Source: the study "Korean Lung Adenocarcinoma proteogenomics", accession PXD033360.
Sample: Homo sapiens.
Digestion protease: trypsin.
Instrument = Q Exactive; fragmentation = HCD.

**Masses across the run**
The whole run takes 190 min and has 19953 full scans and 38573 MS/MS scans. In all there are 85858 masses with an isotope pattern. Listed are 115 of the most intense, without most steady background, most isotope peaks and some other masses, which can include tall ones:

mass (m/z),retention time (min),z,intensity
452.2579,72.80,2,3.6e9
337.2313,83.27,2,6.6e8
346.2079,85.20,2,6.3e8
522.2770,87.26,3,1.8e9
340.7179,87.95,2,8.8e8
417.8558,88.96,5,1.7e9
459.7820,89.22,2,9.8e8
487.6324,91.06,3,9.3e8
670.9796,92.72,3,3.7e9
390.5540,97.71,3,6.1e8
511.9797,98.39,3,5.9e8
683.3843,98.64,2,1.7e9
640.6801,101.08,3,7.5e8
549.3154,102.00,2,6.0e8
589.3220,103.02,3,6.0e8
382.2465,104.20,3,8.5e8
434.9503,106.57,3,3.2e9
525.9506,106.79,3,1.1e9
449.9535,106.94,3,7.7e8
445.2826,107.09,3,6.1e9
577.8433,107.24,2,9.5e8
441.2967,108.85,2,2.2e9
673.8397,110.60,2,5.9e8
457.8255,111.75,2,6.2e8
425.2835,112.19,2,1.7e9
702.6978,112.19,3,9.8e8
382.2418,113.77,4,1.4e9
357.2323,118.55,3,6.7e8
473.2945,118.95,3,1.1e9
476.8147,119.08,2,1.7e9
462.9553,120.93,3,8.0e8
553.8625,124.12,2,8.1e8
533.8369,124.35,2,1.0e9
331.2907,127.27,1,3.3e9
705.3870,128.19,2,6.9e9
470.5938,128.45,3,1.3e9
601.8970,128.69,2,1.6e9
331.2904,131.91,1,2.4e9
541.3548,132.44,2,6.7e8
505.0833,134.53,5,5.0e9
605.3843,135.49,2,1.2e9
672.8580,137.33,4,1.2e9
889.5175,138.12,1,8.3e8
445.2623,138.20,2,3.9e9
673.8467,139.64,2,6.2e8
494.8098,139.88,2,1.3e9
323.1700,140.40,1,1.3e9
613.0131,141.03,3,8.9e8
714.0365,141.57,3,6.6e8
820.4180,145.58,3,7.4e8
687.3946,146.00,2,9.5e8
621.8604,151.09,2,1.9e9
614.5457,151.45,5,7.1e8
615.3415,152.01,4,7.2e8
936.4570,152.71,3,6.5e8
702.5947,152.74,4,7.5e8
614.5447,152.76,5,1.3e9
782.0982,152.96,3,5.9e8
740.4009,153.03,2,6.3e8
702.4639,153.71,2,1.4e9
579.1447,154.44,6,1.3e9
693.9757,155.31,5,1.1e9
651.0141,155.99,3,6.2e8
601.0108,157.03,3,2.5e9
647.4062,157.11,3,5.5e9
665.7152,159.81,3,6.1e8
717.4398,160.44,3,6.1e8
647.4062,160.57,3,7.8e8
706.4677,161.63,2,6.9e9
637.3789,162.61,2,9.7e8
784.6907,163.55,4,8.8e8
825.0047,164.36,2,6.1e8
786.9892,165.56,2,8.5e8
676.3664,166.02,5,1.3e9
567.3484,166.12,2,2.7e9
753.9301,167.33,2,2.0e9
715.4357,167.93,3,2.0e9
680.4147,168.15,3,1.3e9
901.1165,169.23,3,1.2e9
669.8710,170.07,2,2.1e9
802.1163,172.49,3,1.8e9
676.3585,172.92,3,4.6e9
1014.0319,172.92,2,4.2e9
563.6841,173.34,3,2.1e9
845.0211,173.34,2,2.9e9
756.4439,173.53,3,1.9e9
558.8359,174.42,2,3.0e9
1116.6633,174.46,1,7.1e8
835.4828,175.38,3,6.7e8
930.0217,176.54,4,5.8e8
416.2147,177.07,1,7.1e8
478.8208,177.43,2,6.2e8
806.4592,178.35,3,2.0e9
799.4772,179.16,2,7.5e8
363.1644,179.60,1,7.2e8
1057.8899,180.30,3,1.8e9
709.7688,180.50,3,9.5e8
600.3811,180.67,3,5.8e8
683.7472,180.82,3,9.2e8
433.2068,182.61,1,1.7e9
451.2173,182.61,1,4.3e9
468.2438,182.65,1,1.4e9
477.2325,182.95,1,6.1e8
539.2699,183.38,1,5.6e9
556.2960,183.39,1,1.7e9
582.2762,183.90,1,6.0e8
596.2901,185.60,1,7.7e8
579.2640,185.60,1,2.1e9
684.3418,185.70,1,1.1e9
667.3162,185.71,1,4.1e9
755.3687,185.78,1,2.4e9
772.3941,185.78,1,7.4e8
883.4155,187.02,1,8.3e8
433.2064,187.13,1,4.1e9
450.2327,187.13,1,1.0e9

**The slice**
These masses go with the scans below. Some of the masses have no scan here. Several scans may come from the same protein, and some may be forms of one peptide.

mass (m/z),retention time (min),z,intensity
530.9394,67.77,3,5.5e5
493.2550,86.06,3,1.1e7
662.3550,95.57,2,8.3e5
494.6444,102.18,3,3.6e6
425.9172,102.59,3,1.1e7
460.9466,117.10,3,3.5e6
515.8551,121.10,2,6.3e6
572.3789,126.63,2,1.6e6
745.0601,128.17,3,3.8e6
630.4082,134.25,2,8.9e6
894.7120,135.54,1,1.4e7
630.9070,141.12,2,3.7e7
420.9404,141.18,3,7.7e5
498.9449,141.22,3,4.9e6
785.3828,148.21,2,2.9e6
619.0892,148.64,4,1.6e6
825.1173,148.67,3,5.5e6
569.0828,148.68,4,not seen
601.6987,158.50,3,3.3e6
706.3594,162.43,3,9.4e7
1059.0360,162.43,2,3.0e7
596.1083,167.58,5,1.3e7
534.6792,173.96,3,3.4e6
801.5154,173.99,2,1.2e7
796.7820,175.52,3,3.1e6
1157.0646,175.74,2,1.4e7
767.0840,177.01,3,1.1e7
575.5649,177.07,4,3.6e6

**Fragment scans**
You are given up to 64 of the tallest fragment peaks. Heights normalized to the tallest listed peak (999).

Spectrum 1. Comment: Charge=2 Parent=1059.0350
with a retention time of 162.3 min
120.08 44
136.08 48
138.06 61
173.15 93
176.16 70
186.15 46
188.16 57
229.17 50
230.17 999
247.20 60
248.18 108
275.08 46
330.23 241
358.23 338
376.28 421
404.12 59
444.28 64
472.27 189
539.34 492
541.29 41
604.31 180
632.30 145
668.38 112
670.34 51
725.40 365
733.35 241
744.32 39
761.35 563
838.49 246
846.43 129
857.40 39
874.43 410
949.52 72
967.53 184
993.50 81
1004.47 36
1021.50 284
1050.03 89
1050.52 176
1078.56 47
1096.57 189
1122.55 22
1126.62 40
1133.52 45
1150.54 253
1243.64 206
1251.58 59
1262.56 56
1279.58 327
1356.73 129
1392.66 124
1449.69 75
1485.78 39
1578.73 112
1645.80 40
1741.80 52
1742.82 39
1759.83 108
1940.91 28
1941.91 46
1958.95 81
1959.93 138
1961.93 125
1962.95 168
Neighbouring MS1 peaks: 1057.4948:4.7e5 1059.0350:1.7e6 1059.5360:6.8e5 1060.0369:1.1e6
Peak assignments:
F immonium: 120.08
Y immonium: 136.08
intact tag: 230.17
internal NC[Carbamidomethyl]: 275.08
a1: 330.23
b1: 358.23
y1: 376.28
internal NC[Carbamidomethyl]E: 404.12
a2: 444.28
b2: 472.27
y2: 539.34
a3: 604.31
b3: 632.30
y3: 668.38
y4: 725.40
a4: 733.35
b4-NH3: 744.32
b4: 761.35
y5: 838.49
a5: 846.43
b5-NH3: 857.40
b5: 874.43
y6-H2O: 949.52
y6: 967.53
a6: 993.50
b6-NH3: 1004.47
b6: 1021.50
precursor-H2O++: 1050.03
precursor-NH3++: 1050.52
y7-H2O: 1078.56
y7: 1096.57
a7: 1122.55
b7-NH3: 1133.52
b7: 1150.54
y8: 1243.64
a8: 1251.58
b8-NH3: 1262.56
b8: 1279.58
y9: 1356.73
b9: 1392.66
b10: 1449.69
y10: 1485.78
b11: 1578.73
y11: 1645.80
b12: 1741.80
y12-NH3: 1742.82
y12: 1759.83
Possible identities:
1. [TMT6plex]-QNC[Carbamidomethyl]ELFEQ[Deamidated]LGEYK[TMT6plex] (99%)
From: Albumin (ALB, P02768)

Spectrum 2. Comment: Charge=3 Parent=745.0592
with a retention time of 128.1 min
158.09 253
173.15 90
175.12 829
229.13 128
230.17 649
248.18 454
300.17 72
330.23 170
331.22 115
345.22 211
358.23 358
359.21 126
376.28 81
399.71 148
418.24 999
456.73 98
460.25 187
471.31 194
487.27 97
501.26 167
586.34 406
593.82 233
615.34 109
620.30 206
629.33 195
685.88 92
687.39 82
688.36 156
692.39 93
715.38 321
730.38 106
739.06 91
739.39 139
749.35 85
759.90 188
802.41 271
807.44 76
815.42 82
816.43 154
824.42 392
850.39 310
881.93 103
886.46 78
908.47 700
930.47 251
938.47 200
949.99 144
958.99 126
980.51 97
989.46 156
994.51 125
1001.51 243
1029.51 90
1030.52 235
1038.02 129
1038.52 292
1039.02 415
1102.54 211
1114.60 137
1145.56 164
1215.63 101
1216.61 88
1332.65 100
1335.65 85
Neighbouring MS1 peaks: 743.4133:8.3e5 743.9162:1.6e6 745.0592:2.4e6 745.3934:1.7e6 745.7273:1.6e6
Peak assignments:
y1-NH3: 158.09
y1: 175.12
y2-NH3: 229.13
intact tag: 230.17
y3-NH3: 300.17
a1: 330.23
b1: 358.23
y4: 418.24
b2: 471.31
b3: 586.34
y6: 620.30
a4: 687.39
b10++: 692.39
b4: 715.38
precursor-H2O+++: 739.06
precursor-NH3+++: 739.39
y7: 749.35
y14++: 759.90
b12++: 807.44
y15-H2O++: 815.42
b5: 816.43
y15++: 824.42
y8: 850.39
y16++: 881.93
b14++: 908.47
b6: 930.47
y17++: 938.47
b15-H2O++: 949.99
b15++: 958.99
y9-NH3: 989.46
b16++: 994.51
b7: 1001.51
y10-NH3: 1102.54
b8: 1114.60
y11-NH3: 1215.63
Possible identities:
1. [TMT6plex]-QLDETNALLRTESDTAAR (99%)
From: Rho-associated protein kinase 2 (ROCK2, O75116)

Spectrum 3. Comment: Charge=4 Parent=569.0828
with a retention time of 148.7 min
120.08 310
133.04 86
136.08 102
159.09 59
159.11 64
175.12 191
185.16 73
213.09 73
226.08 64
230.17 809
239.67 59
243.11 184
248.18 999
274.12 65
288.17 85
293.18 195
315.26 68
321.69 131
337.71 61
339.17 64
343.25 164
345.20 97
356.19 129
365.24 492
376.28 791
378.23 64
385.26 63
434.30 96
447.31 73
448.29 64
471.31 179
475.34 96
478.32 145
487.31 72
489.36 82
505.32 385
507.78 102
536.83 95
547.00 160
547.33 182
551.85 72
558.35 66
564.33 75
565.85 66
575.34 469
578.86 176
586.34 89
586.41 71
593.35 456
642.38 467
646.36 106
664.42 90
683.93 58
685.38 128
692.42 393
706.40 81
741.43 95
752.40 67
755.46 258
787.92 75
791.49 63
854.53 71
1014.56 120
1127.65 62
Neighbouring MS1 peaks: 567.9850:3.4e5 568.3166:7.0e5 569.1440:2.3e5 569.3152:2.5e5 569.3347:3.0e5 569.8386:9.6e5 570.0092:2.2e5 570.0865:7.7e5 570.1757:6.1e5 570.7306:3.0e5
Peak assignments:
C(cam) immonium: 133.04
Y immonium: 136.08
intact tag: 230.17
internal NQ: 243.11
internal LC[Carbamidomethyl]: 274.12
y3++: 321.69
internal LNQ: 356.19
a1: 365.24
y1: 376.28
y4++: 378.23
a2: 478.32
y2-H2O: 487.31
y2: 505.32
y6++: 507.78
y7++: 564.33
b3-H2O: 575.34
b3: 593.35
y3: 642.38
a4: 664.42
y9++: 685.38
b4: 692.42
y4: 755.46
b5: 791.49
y5: 854.53
y6: 1014.56
y7: 1127.65
Possible identities:
1. [TMT6plex]-YLSVVLNQLC[Carbamidomethyl]VLHEK[TMT6plex] (98%)
From: Albumin (ALB, P02768)

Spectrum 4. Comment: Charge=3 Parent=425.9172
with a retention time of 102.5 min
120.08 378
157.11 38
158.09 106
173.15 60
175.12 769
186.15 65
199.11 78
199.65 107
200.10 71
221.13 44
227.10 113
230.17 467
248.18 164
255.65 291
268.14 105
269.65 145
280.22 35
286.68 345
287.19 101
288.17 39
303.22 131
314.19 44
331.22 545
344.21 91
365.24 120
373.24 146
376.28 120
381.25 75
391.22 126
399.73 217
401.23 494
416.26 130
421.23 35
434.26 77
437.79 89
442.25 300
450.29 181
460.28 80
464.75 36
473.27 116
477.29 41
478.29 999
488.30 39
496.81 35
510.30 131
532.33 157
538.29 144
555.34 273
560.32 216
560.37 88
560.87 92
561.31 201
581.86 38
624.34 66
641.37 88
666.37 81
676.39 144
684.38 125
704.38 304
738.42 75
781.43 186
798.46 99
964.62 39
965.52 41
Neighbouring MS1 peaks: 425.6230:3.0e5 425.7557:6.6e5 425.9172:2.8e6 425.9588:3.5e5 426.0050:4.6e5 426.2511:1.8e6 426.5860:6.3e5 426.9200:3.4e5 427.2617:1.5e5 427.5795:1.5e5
Peak assignments:
F immonium: 120.08
y1-H2O: 157.11
y1-NH3: 158.09
y1: 175.12
internal PE-CO: 199.11
internal PE: 227.10
intact tag: 230.17
y4++: 286.68
a1: 303.22
y2-NH3: 314.19
b1: 331.22
y6-NH3++: 391.22
y6++: 399.73
y3-NH3: 442.25
a2: 450.29
b2-H2O: 460.28
y7-NH3++: 464.75
y7++: 473.27
b2: 478.29
y4-NH3: 555.34
internal PEIQR: 624.34
a4: 676.39
y5-NH3: 684.38
b4: 704.38
y6-NH3: 781.43
y6: 798.46
Possible identities:
1. [TMT6plex]-TFPEIQRR (98%)
From: Immunoglobulin delta heavy chain (P0DOX3) (or a close relative)

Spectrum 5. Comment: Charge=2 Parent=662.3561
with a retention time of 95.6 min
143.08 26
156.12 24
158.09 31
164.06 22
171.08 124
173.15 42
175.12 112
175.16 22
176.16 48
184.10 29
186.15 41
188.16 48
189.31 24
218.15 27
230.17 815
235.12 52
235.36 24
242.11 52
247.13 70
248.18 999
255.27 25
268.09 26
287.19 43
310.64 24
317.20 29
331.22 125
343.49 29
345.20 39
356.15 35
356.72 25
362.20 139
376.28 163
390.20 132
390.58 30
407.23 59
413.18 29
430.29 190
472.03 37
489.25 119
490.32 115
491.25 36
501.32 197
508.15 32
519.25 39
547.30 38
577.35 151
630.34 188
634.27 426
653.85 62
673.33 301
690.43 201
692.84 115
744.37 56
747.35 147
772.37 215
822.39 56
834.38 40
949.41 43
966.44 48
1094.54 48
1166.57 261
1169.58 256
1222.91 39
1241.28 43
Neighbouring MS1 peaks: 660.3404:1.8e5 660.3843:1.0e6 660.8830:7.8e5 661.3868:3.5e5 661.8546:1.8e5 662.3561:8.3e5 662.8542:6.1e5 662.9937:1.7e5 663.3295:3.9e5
Peak assignments:
intact tag: 230.17
a1: 362.20
y1: 376.28
b1: 390.20
y2: 490.32
a2: 491.25
b2: 519.25
y3: 577.35
b3: 634.27
y4: 690.43
b4: 747.35
b5: 834.38
Possible identities:
1. [TMT6plex]-C[Carbamidomethyl]EDISNK[TMT6plex] (90%)
From: SWI/SNF-related matrix-associated actin-dependent regulator of chromatin subfamily A containing DEAD/H box 1 (SMARCAD1, Q9H4L7)

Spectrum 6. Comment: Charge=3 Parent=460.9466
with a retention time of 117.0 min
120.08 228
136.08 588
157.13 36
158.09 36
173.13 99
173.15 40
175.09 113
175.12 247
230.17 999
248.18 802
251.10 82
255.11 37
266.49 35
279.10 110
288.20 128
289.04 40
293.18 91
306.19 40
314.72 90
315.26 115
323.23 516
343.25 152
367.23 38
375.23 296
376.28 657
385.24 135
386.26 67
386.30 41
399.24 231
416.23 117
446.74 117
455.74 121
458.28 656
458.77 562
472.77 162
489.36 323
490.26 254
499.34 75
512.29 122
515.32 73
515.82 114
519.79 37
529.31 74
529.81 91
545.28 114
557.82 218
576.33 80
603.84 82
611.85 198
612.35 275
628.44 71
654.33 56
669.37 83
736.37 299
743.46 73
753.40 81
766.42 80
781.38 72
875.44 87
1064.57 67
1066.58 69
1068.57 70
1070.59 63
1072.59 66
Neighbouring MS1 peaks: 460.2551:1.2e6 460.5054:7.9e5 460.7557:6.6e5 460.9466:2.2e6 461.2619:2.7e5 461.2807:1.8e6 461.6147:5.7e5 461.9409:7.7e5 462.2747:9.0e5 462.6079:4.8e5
Peak assignments:
Y immonium: 136.08
intact tag: 230.17
y3-NH3++: 314.72
a1: 315.26
y3++: 323.23
b1: 343.25
y1: 376.28
b5++: 446.74
b2: 458.28
y2: 489.36
y6++: 519.79
y3-NH3: 628.44
b4: 736.37
y4-NH3: 743.46
b5-NH3: 875.44
Possible identities:
1. [TMT6plex]-LDYDRLK[TMT6plex] (70%)
2. [TMT6plex]-IDYDRIK[TMT6plex] (25%)
From: Protein enabled homolog (ENAH, Q8N8S7) (or a close relative)

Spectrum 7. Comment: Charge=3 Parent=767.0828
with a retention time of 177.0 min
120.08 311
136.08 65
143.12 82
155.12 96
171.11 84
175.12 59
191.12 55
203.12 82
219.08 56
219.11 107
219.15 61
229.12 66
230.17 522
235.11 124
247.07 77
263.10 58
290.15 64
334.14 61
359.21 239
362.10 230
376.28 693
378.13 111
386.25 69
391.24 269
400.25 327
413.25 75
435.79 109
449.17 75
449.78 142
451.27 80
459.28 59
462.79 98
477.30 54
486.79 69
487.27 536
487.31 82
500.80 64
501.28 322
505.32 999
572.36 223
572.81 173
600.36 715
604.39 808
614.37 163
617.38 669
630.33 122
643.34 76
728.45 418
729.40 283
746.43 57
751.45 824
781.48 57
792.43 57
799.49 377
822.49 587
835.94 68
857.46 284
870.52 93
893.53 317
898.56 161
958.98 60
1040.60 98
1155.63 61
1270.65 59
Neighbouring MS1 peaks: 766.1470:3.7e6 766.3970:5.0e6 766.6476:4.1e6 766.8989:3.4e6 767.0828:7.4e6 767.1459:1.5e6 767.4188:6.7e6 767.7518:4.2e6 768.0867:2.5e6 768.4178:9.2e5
Peak assignments:
F immonium: 120.08
internal AV-CO: 143.12
internal AV: 171.11
internal FA-CO: 191.12
internal MD-CO: 219.08
internal FA: 219.11
internal VE: 229.12
intact tag: 230.17
internal DF-CO: 235.11
internal MD: 247.07
internal DF: 263.10
internal FAA: 290.15
internal DFA: 334.14
internal MDD: 362.10
y1: 376.28
internal DDF: 378.13
b5-H2O++: 391.24
b5++: 400.25
internal DDFA: 449.17
b6++: 449.78
y2-H2O: 487.31
y2: 505.32
b8++: 572.81
y3: 604.39
b9++: 630.33
b4: 728.45
y4: 751.45
b5-H2O: 781.48
b5: 799.49
y5: 822.49
y6: 893.53
b6: 898.56
y7: 1040.60
y8: 1155.63
y9: 1270.65
Possible identities:
1. EQLK[TMT6plex]AVMDDFAAFVEK[TMT6plex] (99%)
From: Albumin (ALB, P02768)

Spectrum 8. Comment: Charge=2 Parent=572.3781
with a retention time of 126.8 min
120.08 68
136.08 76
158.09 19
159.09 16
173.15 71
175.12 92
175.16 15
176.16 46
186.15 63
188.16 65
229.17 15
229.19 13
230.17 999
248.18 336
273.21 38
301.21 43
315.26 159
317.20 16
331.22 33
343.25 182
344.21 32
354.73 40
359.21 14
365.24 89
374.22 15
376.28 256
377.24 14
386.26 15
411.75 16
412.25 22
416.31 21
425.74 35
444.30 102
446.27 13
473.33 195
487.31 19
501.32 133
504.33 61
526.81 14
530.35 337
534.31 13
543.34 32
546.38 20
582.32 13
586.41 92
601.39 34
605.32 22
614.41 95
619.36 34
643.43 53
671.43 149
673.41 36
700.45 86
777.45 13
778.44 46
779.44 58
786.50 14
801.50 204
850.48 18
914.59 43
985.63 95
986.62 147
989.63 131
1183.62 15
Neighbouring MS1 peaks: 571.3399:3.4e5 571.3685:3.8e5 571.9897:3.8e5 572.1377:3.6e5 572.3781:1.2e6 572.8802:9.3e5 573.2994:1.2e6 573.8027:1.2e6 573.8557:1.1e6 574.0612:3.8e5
Peak assignments:
intact tag: 230.17
a1: 315.26
b1: 343.25
y1: 376.28
a2: 416.31
b2: 444.30
y2: 473.33
b3: 501.32
y3: 530.35
a4: 586.41
b4: 614.41
y4: 643.43
b5: 671.43
y5: 700.45
y6: 801.50
Possible identities:
1. [TMT6plex]-LTGIGPK[TMT6plex] (99%)
From: Calmodulin-regulated spectrin-associated protein 2 (CAMSAP2, Q08AD1)

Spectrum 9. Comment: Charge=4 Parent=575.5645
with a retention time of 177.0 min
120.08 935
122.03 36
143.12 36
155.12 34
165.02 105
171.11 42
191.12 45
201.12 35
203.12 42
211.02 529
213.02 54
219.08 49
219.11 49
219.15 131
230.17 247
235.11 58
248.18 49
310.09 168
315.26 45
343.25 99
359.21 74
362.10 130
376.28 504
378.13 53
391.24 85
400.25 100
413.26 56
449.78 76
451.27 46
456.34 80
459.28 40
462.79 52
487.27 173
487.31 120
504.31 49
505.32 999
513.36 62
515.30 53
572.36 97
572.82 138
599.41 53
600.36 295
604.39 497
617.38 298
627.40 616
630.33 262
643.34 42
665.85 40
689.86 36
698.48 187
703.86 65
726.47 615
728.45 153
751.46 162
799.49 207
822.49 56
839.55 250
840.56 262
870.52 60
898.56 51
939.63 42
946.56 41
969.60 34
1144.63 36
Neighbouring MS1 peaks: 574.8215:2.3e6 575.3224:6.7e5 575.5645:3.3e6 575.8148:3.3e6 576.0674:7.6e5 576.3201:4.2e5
Same neutral mass as scan 7, at another charge and at about the same time. Recurring here: scan 7's b6++, b8++, b9++, y1, y2, y3, y4 and y5.
Peak assignments:
F immonium: 120.08
internal AV-CO: 143.12
internal AV: 171.11
internal FA-CO: 191.12
internal FA: 219.11
intact tag: 230.17
internal MDD: 362.10
y1: 376.28
internal DDF: 378.13
b5-H2O++: 391.24
b5++: 400.25
b6++: 449.78
y2-H2O: 487.31
y2: 505.32
b7++: 515.30
b8++: 572.82
internal QLK[TMT6plex]: 599.41
y3: 604.39
b9++: 630.33
b10++: 703.86
b4: 728.45
y4: 751.46
b5: 799.49
y5: 822.49
b6: 898.56
b8: 1144.63
Possible identities:
1. EQLK[TMT6plex]AVMDDFAAFVEK[TMT6plex] (99%)
From: Albumin (ALB, P02768)

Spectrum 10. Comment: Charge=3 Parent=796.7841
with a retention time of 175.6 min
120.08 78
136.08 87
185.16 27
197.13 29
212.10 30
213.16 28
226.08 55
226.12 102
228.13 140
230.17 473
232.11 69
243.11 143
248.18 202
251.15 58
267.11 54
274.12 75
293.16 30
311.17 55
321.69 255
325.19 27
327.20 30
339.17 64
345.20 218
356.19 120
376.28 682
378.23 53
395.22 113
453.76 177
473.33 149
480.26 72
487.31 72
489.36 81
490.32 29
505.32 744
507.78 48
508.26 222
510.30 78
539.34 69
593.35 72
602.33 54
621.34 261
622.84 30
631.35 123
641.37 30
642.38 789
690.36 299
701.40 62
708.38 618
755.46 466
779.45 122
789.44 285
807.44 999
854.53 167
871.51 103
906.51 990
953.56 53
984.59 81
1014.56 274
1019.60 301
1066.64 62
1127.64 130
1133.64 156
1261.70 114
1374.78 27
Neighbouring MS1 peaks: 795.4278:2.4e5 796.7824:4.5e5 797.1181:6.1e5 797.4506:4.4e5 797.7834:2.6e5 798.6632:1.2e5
Relative to scan 3, the neutral mass is about 115.03 Da heavier. The peaks in common include that scan's y3, y3++, y4, y4++, y5, y6, y6++ and y7. Shifted by that mass: that scan's b3 to 708.38 (b4 here), b4 to 807.44 (b5 here), b5 to 906.51 (b6 here).
Peak assignments:
Y immonium: 136.08
internal VL-CO: 185.16
internal VL: 213.16
internal LN: 228.13
intact tag: 230.17
internal NQ: 243.11
internal LH: 251.15
internal HE: 267.11
internal LC[Carbamidomethyl]: 274.12
y3++: 321.69
internal VLN: 327.20
b1: 345.20
internal LNQ: 356.19
y1: 376.28
y4++: 378.23
a2: 480.26
y2-H2O: 487.31
y2: 505.32
y6++: 507.78
b2: 508.26
a3: 593.35
b3: 621.34
y3: 642.38
b4-H2O: 690.36
b4: 708.38
y4: 755.46
a5: 779.45
b5-H2O: 789.44
b5: 807.44
y5: 854.53
b6: 906.51
y6: 1014.56
b7: 1019.60
y7: 1127.64
b8: 1133.64
b9: 1261.70
b10: 1374.78
Possible identities:
1. [TMT6plex]-DYLSVVLNQLC[Carbamidomethyl]VLHEK[TMT6plex] (99%)
From: Albumin (ALB, P02768)

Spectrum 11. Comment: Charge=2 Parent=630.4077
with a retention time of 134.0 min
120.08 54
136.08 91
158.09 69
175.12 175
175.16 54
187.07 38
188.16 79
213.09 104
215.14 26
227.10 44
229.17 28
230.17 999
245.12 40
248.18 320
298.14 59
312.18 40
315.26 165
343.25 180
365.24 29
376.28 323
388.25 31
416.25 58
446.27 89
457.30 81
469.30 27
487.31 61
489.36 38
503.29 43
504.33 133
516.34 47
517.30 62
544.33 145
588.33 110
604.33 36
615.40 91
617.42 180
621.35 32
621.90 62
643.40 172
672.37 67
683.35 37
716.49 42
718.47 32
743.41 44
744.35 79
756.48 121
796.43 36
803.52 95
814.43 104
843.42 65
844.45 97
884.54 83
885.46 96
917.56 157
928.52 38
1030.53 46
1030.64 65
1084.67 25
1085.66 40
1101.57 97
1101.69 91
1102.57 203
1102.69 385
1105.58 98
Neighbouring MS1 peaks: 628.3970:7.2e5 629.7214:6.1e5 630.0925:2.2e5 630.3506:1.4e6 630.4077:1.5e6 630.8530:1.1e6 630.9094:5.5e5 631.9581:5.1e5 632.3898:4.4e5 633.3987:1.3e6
Peak assignments:
intact tag: 230.17
a1: 315.26
b1: 343.25
y1: 376.28
b2: 457.30
y2-NH3: 487.31
y2: 504.33
a3: 516.34
b3: 544.33
a4: 615.40
y3: 617.42
precursor-NH3++: 621.90
b4: 643.40
y4: 716.49
b5: 756.48
y5: 803.52
b6: 884.54
y6: 917.56
Possible identities:
1. [TMT6plex]-INSVLQK[TMT6plex] (99%)
From: Anoctamin-1 (ANO1, Q5XXA6)

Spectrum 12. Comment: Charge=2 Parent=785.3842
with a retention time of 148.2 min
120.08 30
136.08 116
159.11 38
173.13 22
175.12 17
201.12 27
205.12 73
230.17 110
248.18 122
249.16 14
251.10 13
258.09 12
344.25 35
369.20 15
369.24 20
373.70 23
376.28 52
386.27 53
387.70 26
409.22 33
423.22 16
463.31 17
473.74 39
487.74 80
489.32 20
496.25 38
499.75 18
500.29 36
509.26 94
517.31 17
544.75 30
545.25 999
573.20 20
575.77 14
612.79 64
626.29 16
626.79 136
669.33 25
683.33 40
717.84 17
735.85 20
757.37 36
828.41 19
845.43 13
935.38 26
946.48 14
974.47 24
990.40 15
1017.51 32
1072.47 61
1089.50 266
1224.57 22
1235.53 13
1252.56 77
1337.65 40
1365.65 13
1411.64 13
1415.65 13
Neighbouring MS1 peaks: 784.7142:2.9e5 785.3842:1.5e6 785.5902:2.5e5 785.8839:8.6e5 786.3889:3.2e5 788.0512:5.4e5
Peak assignments:
Y immonium: 136.08
internal LS-CO: 173.13
internal LS: 201.12
y2: 205.12
intact tag: 230.17
internal PC[Carbamidomethyl]: 258.09
b1: 386.27
b5++: 423.22
b6++: 487.74
a2: 489.32
b2-NH3: 500.29
b2: 517.31
b7++: 545.25
internal PC[Carbamidomethyl]AED: 573.20
b8++: 626.79
b9++: 683.33
b10-H2O++: 717.84
b4-NH3: 757.37
b5-NH3: 828.41
b5: 845.43
a6: 946.48
b6: 974.47
b7-NH3: 1072.47
b7: 1089.50
a8: 1224.57
b8-NH3: 1235.53
b8: 1252.56
a9: 1337.65
b9: 1365.65
Possible identities:
1. [TMT6plex]-RMPC[Carbamidomethyl]AEDYLSV (99%)
From: Albumin (ALB, P02768)

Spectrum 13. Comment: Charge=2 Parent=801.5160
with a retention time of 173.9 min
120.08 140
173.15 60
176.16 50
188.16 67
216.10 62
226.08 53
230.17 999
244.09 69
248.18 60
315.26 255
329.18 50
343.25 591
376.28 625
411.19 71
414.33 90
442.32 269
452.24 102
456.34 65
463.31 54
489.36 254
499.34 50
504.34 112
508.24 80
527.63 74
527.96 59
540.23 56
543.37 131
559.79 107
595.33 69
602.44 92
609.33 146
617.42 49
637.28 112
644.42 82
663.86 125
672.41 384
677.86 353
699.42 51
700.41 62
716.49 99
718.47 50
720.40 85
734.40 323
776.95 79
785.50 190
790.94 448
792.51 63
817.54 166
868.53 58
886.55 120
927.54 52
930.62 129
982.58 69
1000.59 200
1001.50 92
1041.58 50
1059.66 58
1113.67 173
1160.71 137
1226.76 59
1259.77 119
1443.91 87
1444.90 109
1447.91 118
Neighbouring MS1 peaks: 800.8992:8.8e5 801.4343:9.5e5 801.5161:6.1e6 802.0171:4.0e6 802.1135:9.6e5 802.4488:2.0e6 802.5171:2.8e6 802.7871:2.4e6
Peak assignments:
internal TN: 216.10
intact tag: 230.17
a1: 315.26
internal LTN: 329.18
b1: 343.25
y1: 376.28
a2: 414.33
b2: 442.32
y2: 489.36
b3: 543.37
y3: 602.44
a4: 644.42
b4: 672.41
y4: 716.49
b5: 785.50
precursor-H2O++: 792.51
y5: 817.54
b6-H2O: 868.53
b6: 886.55
y6: 930.62
b7-H2O: 982.58
b7: 1000.59
y7: 1059.66
b8: 1113.67
y8: 1160.71
b9: 1226.76
y9: 1259.77
Possible identities:
1. [TMT6plex]-LVTELTNLIK[TMT6plex] (99%)
From: Structural maintenance of chromosomes protein 5 (SMC5, Q8IY18)

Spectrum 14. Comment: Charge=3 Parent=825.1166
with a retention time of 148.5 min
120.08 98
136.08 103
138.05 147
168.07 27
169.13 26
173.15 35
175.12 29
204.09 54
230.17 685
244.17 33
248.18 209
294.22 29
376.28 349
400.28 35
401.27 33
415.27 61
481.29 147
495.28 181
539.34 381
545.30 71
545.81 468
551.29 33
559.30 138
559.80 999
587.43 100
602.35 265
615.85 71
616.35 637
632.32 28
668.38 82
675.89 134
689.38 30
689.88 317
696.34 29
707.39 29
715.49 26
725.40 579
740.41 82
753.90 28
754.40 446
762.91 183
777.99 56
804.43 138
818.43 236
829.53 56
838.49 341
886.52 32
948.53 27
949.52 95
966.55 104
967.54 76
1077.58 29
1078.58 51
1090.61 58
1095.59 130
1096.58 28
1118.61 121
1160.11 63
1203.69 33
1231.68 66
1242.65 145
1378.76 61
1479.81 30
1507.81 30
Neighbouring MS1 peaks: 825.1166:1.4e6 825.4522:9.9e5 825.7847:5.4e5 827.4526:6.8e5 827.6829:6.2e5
Relative to scan 1, this peptide measures about 356.27 Da heavier. Recurring here: scan 1's y1, y2, y3, y4 and y5.
Peak assignments:
F immonium: 120.08
Y immonium: 136.08
intact tag: 230.17
b1++: 294.22
y1: 376.28
b3++: 415.27
b4++: 495.28
y2: 539.34
b5-NH3++: 551.29
b5++: 559.80
b1: 587.43
b6++: 616.35
y3: 668.38
b7++: 689.88
y4-H2O: 707.39
b2: 715.49
y4: 725.40
b8++: 754.40
b9++: 818.43
b3: 829.53
y5: 838.49
y6-H2O: 948.53
y6-NH3: 949.52
y6: 966.55
y7-H2O: 1077.58
a5: 1090.61
y7: 1095.59
b5: 1118.61
a6: 1203.69
b6: 1231.68
y8: 1242.65
b7: 1378.76
a8: 1479.81
b8: 1507.81
Possible identities:
1. [TMT6plex]-K[TMT6plex]QNC[Carbamidomethyl]ELFEQLGEYK[TMT6plex] (99%)
From: Albumin (ALB, P02768)

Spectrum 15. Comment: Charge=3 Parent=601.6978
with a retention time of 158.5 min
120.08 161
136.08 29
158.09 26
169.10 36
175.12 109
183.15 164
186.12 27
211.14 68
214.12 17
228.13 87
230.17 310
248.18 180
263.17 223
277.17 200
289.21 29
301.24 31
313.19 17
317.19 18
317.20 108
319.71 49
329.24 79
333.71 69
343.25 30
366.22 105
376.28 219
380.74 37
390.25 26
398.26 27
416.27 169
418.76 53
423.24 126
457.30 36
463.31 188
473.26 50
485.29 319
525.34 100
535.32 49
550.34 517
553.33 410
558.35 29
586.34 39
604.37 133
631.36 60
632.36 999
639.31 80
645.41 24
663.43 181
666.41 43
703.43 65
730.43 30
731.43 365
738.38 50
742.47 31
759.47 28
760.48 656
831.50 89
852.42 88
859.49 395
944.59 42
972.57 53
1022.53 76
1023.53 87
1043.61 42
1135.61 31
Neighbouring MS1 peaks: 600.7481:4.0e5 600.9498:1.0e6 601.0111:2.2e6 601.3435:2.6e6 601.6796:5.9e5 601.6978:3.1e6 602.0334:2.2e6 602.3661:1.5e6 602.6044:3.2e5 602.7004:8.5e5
Peak assignments:
F immonium: 120.08
internal PA: 169.10
internal PL-CO: 183.15
internal PL: 211.14
internal VQ: 228.13
intact tag: 230.17
a1: 289.21
internal QLA: 313.19
b1: 317.20
y1: 376.28
y5++: 380.74
a3: 457.30
y2: 463.31
b3: 485.29
y3: 550.34
a4: 604.37
b4: 632.36
y4-H2O: 645.41
y4: 663.43
a5: 703.43
b5: 731.43
y5-H2O: 742.47
y5: 760.48
b6: 859.49
y7: 944.59
b7: 972.57
b8: 1043.61
Possible identities:
1. [TMT6plex]-SPAFVQLAPLSSK[TMT6plex] (99%)
From: Host cell factor 1 (HCFC1, P51610)
Probably mixed in: [TMT6plex]-VSHLLGINVTDFTR, charge 3, m/z 601.01; its peaks: y1 175.12, b2 416.27, y3 423.24, b3 553.33, y5 639.31, b4 666.41, y6 738.38, y7 852.42, y9 1022.53, y10 1135.61

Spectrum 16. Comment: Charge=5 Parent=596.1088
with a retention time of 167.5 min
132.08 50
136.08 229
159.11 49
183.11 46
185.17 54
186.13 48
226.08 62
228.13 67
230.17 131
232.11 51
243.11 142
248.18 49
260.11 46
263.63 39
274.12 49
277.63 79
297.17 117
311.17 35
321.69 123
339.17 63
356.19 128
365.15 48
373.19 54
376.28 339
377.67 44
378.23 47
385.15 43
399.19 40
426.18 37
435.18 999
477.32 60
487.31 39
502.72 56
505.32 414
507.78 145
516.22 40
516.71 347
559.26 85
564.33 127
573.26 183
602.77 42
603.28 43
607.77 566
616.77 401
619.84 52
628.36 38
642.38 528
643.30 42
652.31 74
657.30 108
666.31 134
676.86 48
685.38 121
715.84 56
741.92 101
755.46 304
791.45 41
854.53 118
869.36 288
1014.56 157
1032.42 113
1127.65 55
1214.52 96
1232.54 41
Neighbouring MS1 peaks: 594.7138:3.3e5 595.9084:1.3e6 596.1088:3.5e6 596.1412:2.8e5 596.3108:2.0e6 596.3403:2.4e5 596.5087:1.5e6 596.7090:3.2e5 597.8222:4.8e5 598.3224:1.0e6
Relative to scan 10, the neutral mass is about 588.18 Da heavier. Recurring here: that scan's y3, y3++, y4, y4++, y5, y6, y6++ and y7.
Peak assignments:
Y immonium: 136.08
intact tag: 230.17
y3++: 321.69
internal LNQ: 356.19
internal LC[Carbamidomethyl]V: 373.19
y1: 376.28
y4++: 378.23
y2-H2O: 487.31
y2: 505.32
y6++: 507.78
internal NQLC[Carbamidomethyl]: 516.22
y7++: 564.33
y8-NH3++: 619.84
y8++: 628.36
y3: 642.38
y9-NH3++: 676.86
y9++: 685.38
y10++: 741.92
y4: 755.46
y11++: 791.45
y5: 854.53
y6: 1014.56
y7: 1127.65
Possible identities:
1. [TMT6plex]-MPC[Carbamidomethyl]AEDYLSVVLNQLC[Carbamidomethyl]VLHEK[TMT6plex] (90%)
From: Albumin (ALB, P02768)

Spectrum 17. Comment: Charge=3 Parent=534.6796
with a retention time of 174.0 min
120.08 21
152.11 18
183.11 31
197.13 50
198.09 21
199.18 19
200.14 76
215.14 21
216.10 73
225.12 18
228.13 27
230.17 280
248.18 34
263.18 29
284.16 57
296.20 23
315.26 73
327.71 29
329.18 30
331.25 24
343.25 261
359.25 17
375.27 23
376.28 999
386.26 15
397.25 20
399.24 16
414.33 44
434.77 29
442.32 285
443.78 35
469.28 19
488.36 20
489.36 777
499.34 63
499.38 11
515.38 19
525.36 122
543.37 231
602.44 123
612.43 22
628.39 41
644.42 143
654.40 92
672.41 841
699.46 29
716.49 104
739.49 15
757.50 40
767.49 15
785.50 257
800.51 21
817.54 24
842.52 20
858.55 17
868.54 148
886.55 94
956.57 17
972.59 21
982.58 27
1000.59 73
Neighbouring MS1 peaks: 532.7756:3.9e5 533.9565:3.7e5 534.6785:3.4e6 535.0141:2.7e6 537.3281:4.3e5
The same neutral mass as scan 13, at another charge and at about the same time. The peaks in common include scan 13's b5, b6, b7, y1, y2, y3, y4 and y5.
Peak assignments:
internal LT-H2O: 197.13
internal TN-H2O: 198.09
internal NL-CO: 200.14
internal LT: 215.14
internal TN: 216.10
internal NL: 228.13
intact tag: 230.17
a1: 315.26
internal LTN: 329.18
b1: 343.25
y1-NH3: 359.25
y1: 376.28
a2: 414.33
b2: 442.32
y2: 489.36
a3: 515.38
b3-H2O: 525.36
b3: 543.37
y3: 602.44
a4: 644.42
b4-H2O: 654.40
b4: 672.41
y4-NH3: 699.46
y4: 716.49
a5: 757.50
b5-H2O: 767.49
b5: 785.50
y5-NH3: 800.51
y5: 817.54
a6: 858.55
b6-H2O: 868.54
b6: 886.55
a7: 972.59
b7-H2O: 982.58
b7: 1000.59
Possible identities:
1. [TMT6plex]-LVTELTNLIK[TMT6plex] (99%)
From: Structural maintenance of chromosomes protein 5 (SMC5, Q8IY18)

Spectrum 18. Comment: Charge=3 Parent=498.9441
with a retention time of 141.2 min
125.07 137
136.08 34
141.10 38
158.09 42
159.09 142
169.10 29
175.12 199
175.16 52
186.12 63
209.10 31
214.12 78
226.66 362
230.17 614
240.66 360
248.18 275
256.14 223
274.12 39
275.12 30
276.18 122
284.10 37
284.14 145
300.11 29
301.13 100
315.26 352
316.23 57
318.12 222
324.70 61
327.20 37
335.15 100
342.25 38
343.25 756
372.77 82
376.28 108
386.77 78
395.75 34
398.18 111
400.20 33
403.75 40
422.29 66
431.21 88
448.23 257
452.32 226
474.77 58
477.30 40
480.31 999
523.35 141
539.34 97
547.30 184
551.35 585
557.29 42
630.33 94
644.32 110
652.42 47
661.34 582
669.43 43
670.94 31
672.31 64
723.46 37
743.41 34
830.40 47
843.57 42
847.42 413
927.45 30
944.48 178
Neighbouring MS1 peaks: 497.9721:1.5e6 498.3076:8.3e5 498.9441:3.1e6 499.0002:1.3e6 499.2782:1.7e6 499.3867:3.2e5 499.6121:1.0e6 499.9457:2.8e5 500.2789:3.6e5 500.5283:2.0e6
Peak assignments:
internal AP-CO: 141.10
y1-NH3: 158.09
W immonium: 159.09
internal AP: 169.10
y1: 175.12
internal NV-CO: 186.12
internal HA: 209.10
internal NV: 214.12
intact tag: 230.17
b2++: 240.66
internal PW-CO: 256.14
internal LC[Carbamidomethyl]: 274.12
b3++: 276.18
internal PW: 284.14
internal WN: 301.13
a1: 315.26
y2-NH3: 318.12
b4++: 324.70
internal NVL: 327.20
y2: 335.15
b1: 343.25
internal PWN: 398.18
internal WNV: 400.20
y3-NH3: 431.21
y3: 448.23
a2: 452.32
b6++: 474.77
b2: 480.31
a3: 523.35
y4: 547.30
b3: 551.35
y5-NH3: 644.32
y5: 661.34
y6-NH3: 830.40
y6: 847.42
y7-NH3: 927.45
y7: 944.48
Possible identities:
1. [TMT6plex]-IHAPWNVLC[Carbamidomethyl]R (99%)
From: Anoctamin-1 (ANO1, Q5XXA6)

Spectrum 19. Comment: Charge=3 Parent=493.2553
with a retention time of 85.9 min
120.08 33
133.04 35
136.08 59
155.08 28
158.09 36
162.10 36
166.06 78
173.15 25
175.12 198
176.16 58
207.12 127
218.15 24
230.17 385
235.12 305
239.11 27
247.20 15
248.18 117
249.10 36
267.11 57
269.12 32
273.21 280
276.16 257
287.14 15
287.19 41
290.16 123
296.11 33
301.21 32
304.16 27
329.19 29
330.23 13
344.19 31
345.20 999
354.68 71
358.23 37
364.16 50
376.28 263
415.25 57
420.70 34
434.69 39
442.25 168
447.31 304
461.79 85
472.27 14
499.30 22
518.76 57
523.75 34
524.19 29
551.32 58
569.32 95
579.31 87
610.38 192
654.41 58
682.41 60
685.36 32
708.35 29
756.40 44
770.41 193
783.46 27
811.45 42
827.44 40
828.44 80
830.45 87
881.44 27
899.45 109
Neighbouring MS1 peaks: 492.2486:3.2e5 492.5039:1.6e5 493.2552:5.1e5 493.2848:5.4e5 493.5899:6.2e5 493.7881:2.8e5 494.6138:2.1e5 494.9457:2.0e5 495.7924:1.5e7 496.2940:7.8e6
Peak assignments:
C(cam) immonium: 133.04
Y immonium: 136.08
internal PH-CO: 207.12
intact tag: 230.17
internal PH: 235.12
internal HE-CO: 239.11
internal HE-H2O: 249.10
internal HE: 267.11
b3++: 290.16
b1: 345.20
b4++: 354.68
internal PHE: 364.16
y1: 376.28
b5++: 434.69
b2: 442.25
y2: 447.31
y6++: 518.76
internal PHEC[Carbamidomethyl]: 524.19
a3: 551.32
b3: 579.31
y3: 610.38
b4: 708.35
y4: 770.41
y5-H2O: 881.44
y5: 899.45
Possible identities:
1. [TMT6plex]-DPHEC[Carbamidomethyl]YAK[TMT6plex] (99%)
From: Albumin (ALB, P02768)

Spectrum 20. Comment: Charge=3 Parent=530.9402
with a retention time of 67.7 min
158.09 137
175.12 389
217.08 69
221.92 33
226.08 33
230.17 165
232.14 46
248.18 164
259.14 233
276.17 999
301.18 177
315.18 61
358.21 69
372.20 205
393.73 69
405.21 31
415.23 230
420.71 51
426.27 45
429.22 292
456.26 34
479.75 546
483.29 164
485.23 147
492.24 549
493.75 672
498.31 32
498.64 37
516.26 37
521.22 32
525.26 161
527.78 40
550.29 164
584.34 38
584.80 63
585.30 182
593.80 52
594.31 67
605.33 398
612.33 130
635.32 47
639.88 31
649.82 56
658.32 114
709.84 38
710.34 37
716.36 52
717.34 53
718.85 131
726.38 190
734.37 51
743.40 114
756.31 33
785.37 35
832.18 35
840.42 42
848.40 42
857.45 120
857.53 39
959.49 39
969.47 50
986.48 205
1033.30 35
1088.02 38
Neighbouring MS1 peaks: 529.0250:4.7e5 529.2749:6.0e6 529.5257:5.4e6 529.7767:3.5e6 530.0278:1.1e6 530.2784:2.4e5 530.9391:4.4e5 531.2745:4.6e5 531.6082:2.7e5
Peak assignments:
y1-NH3: 158.09
y1: 175.12
internal SE: 217.08
intact tag: 230.17
y2-NH3: 259.14
y2: 276.17
b4++: 315.18
b5++: 372.20
y3: 405.21
b6-NH3++: 420.71
b2-NH3: 426.27
b6++: 429.22
b3-NH3: 483.29
b7-NH3++: 485.23
y4: 492.24
b7++: 493.75
precursor-NH3+++: 525.26
b8++: 550.29
b9-H2O++: 584.80
b9-NH3++: 585.30
b9++: 593.80
b9++ M+1: 594.31
y5: 605.33
b4-NH3: 612.33
b10-NH3++: 649.82
b10++: 658.32
y6-H2O: 716.36
y6-NH3: 717.34
b5-NH3: 726.38
y6: 734.37
b5: 743.40
b6-NH3: 840.42
y7: 848.40
b6: 857.45
b7-NH3: 969.47
b7: 986.48
Possible identities:
1. [TMT6plex]-RGGENNEISETR (99%)
From: Phosphatidylinositol N-acetylglucosaminyltransferase subunit A (PIGA, P37287)

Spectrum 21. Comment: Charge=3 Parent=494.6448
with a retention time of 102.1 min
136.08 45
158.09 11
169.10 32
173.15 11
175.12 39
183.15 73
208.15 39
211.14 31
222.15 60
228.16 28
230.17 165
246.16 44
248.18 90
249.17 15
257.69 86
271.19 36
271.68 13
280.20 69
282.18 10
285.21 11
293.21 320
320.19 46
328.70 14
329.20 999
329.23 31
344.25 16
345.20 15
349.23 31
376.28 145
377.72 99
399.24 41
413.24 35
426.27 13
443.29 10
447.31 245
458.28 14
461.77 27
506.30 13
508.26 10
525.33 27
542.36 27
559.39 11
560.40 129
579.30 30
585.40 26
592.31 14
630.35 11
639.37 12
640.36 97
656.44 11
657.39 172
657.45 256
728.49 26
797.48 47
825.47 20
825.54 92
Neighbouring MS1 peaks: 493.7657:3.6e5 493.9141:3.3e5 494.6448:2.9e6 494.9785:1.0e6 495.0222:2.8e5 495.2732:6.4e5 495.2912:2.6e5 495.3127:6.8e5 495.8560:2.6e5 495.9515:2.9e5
Peak assignments:
internal PA: 169.10
internal PL-CO: 183.15
internal PL: 211.14
b2++: 222.15
intact tag: 230.17
b3++: 271.68
internal APL: 282.18
b4-H2O++: 320.19
b4++: 329.20
y4++: 329.23
y1: 376.28
b5++: 377.72
b6++: 413.24
b2-NH3: 426.27
b2: 443.29
y2: 447.31
b7++: 461.77
b3-NH3: 525.33
b3: 542.36
y3: 560.40
b4-H2O: 639.37
b4-NH3: 640.36
b4: 657.39
y4: 657.45
y5: 728.49
a6: 797.48
b6: 825.47
y6: 825.54
Possible identities:
1. [TMT6plex]-RGVDPAPLAK[TMT6plex] (99%)
From: E3 ubiquitin-protein ligase HECTD1 (HECTD1, Q9ULT8)

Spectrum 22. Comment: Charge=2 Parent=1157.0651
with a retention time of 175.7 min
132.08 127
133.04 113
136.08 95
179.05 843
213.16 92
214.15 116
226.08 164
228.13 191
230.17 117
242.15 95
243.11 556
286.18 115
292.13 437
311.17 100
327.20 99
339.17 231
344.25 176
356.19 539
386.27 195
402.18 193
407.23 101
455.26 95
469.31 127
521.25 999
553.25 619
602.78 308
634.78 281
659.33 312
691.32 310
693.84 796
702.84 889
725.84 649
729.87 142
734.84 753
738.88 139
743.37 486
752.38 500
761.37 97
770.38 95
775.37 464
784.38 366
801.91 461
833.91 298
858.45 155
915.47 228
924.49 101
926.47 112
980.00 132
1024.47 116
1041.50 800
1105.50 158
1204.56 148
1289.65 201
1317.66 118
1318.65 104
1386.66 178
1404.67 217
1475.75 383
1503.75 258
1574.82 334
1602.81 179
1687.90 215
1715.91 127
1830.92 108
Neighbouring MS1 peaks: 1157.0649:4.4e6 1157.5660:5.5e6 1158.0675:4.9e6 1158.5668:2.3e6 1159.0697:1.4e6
Peak assignments:
C(cam) immonium: 133.04
Y immonium: 136.08
y1: 179.05
intact tag: 230.17
internal SVV: 286.18
y2: 292.13
internal VLN: 327.20
internal LNQ: 356.19
b1: 386.27
y3-H2O: 402.18
internal VLNQ: 455.26
b2-CH4SO: 469.31
b8++: 634.78
b9++: 691.32
b10-H2O++: 725.84
b10++: 734.84
b11-H2O++: 775.37
b11++: 784.38
b12++: 833.91
b6-CH4SO: 926.47
b7-CH4SO: 1041.50
b7: 1105.50
b8-CH4SO: 1204.56
b10-CH4SO: 1404.67
b11-CH4SO: 1503.75
b12-CH4SO: 1602.81
b13-CH4SO: 1715.91
Possible identities:
1. [TMT6plex]-RM[Oxidation]PC[Carbamidomethyl]AEDYLSVVLNQLC[Carbamidomethyl] (75%)
2. [TMT6plex]-RMP[Oxidation]C[Carbamidomethyl]AEDYLSVVLNQLC[Carbamidomethyl] (25%)
From: Albumin (ALB, P02768)

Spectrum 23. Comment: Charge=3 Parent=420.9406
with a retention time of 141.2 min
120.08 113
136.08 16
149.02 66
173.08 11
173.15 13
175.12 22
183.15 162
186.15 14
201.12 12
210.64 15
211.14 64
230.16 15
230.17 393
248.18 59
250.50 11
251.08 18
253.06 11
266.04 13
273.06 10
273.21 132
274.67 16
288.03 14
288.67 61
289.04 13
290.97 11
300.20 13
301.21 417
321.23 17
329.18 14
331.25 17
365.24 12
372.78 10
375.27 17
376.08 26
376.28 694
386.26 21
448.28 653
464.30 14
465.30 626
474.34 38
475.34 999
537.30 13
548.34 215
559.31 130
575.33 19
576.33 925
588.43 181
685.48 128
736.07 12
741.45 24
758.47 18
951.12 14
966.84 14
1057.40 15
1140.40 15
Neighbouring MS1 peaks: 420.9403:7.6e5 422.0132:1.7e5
Peak assignments:
F immonium: 120.08
internal PL-CO: 183.15
internal PL: 211.14
intact tag: 230.17
a1: 273.21
b1: 301.21
y1: 376.28
b2: 448.28
y2: 475.34
a3: 548.34
b3-NH3: 559.31
b3: 576.33
y3: 588.43
y4: 685.48
Possible identities:
1. [TMT6plex]-AFQPLVK[TMT6plex] (99%)
From: Deoxyribonuclease-2-alpha (DNASE2, O00115)

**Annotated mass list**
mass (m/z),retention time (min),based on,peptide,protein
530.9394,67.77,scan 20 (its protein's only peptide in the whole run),[TMT6plex]-RGGENNEISETR,PIGA (rests on one peptide)
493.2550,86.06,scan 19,[TMT6plex]-DPHEC[Carbamidomethyl]YAK[TMT6plex],ALB
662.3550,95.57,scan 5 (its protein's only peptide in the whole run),[TMT6plex]-C[Carbamidomethyl]EDISNK[TMT6plex],SMARCAD1 (rests on one peptide)
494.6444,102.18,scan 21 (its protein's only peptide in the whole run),[TMT6plex]-RGVDPAPLAK[TMT6plex],HECTD1 (rests on one peptide)
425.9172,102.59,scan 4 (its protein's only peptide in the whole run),[TMT6plex]-TFPEIQRR,Immunoglobulin delta heavy chain (P0DOX3) (or a close relative) (rests on one peptide)
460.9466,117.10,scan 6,[TMT6plex]-LDYDRLK[TMT6plex] (I or L uncertain),ENAH (or a close relative)
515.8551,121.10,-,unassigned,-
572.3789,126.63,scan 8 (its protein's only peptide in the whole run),[TMT6plex]-LTGIGPK[TMT6plex],CAMSAP2 (rests on one peptide)
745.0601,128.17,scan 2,[TMT6plex]-QLDETNALLRTESDTAAR,ROCK2
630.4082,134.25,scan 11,[TMT6plex]-INSVLQK[TMT6plex],ANO1
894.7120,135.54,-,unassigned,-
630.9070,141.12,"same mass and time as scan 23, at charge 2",[TMT6plex]-AFQPLVK[TMT6plex],DNASE2
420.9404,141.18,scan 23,[TMT6plex]-AFQPLVK[TMT6plex],DNASE2
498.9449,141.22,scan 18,[TMT6plex]-IHAPWNVLC[Carbamidomethyl]R,ANO1
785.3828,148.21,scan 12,[TMT6plex]-RMPC[Carbamidomethyl]AEDYLSV,ALB
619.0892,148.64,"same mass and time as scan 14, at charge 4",[TMT6plex]-K[TMT6plex]QNC[Carbamidomethyl]ELFEQLGEYK[TMT6plex],ALB
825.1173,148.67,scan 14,[TMT6plex]-K[TMT6plex]QNC[Carbamidomethyl]ELFEQLGEYK[TMT6plex],ALB
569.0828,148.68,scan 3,[TMT6plex]-YLSVVLNQLC[Carbamidomethyl]VLHEK[TMT6plex],ALB
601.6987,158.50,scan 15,[TMT6plex]-SPAFVQLAPLSSK[TMT6plex],HCFC1
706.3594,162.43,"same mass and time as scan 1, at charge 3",[TMT6plex]-QNC[Carbamidomethyl]ELFEQ[Deamidated]LGEYK[TMT6plex],ALB
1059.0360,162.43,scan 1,[TMT6plex]-QNC[Carbamidomethyl]ELFEQ[Deamidated]LGEYK[TMT6plex],ALB
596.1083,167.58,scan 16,[TMT6plex]-MPC[Carbamidomethyl]AEDYLSVVLNQLC[Carbamidomethyl]VLHEK[TMT6plex],ALB
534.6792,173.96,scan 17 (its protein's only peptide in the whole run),[TMT6plex]-LVTELTNLIK[TMT6plex],SMC5 (rests on one peptide)
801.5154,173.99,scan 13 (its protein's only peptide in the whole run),[TMT6plex]-LVTELTNLIK[TMT6plex],SMC5 (rests on one peptide)
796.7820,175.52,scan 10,[TMT6plex]-DYLSVVLNQLC[Carbamidomethyl]VLHEK[TMT6plex],ALB
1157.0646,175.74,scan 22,[TMT6plex]-RM[Oxidation]PC[Carbamidomethyl]AEDYLSVVLNQLC[Carbamidomethyl] (site uncertain),ALB
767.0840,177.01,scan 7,EQLK[TMT6plex]AVMDDFAAFVEK[TMT6plex],ALB
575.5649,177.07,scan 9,EQLK[TMT6plex]AVMDDFAAFVEK[TMT6plex],ALB

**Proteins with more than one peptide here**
- Scans 1, 3, 7, 9, 10, 12, 14, 16, 19 and 22: 9 peptides of Albumin (ALB, P02768). These scans cover residues 389-396, 413-426, 469-490 and 566-581 of its 609 residues.
- Scans 11 and 18: 2 peptides of Anoctamin-1 (ANO1, Q5XXA6). These scans cover residues 158-167 and 194-200 of its 986 residues.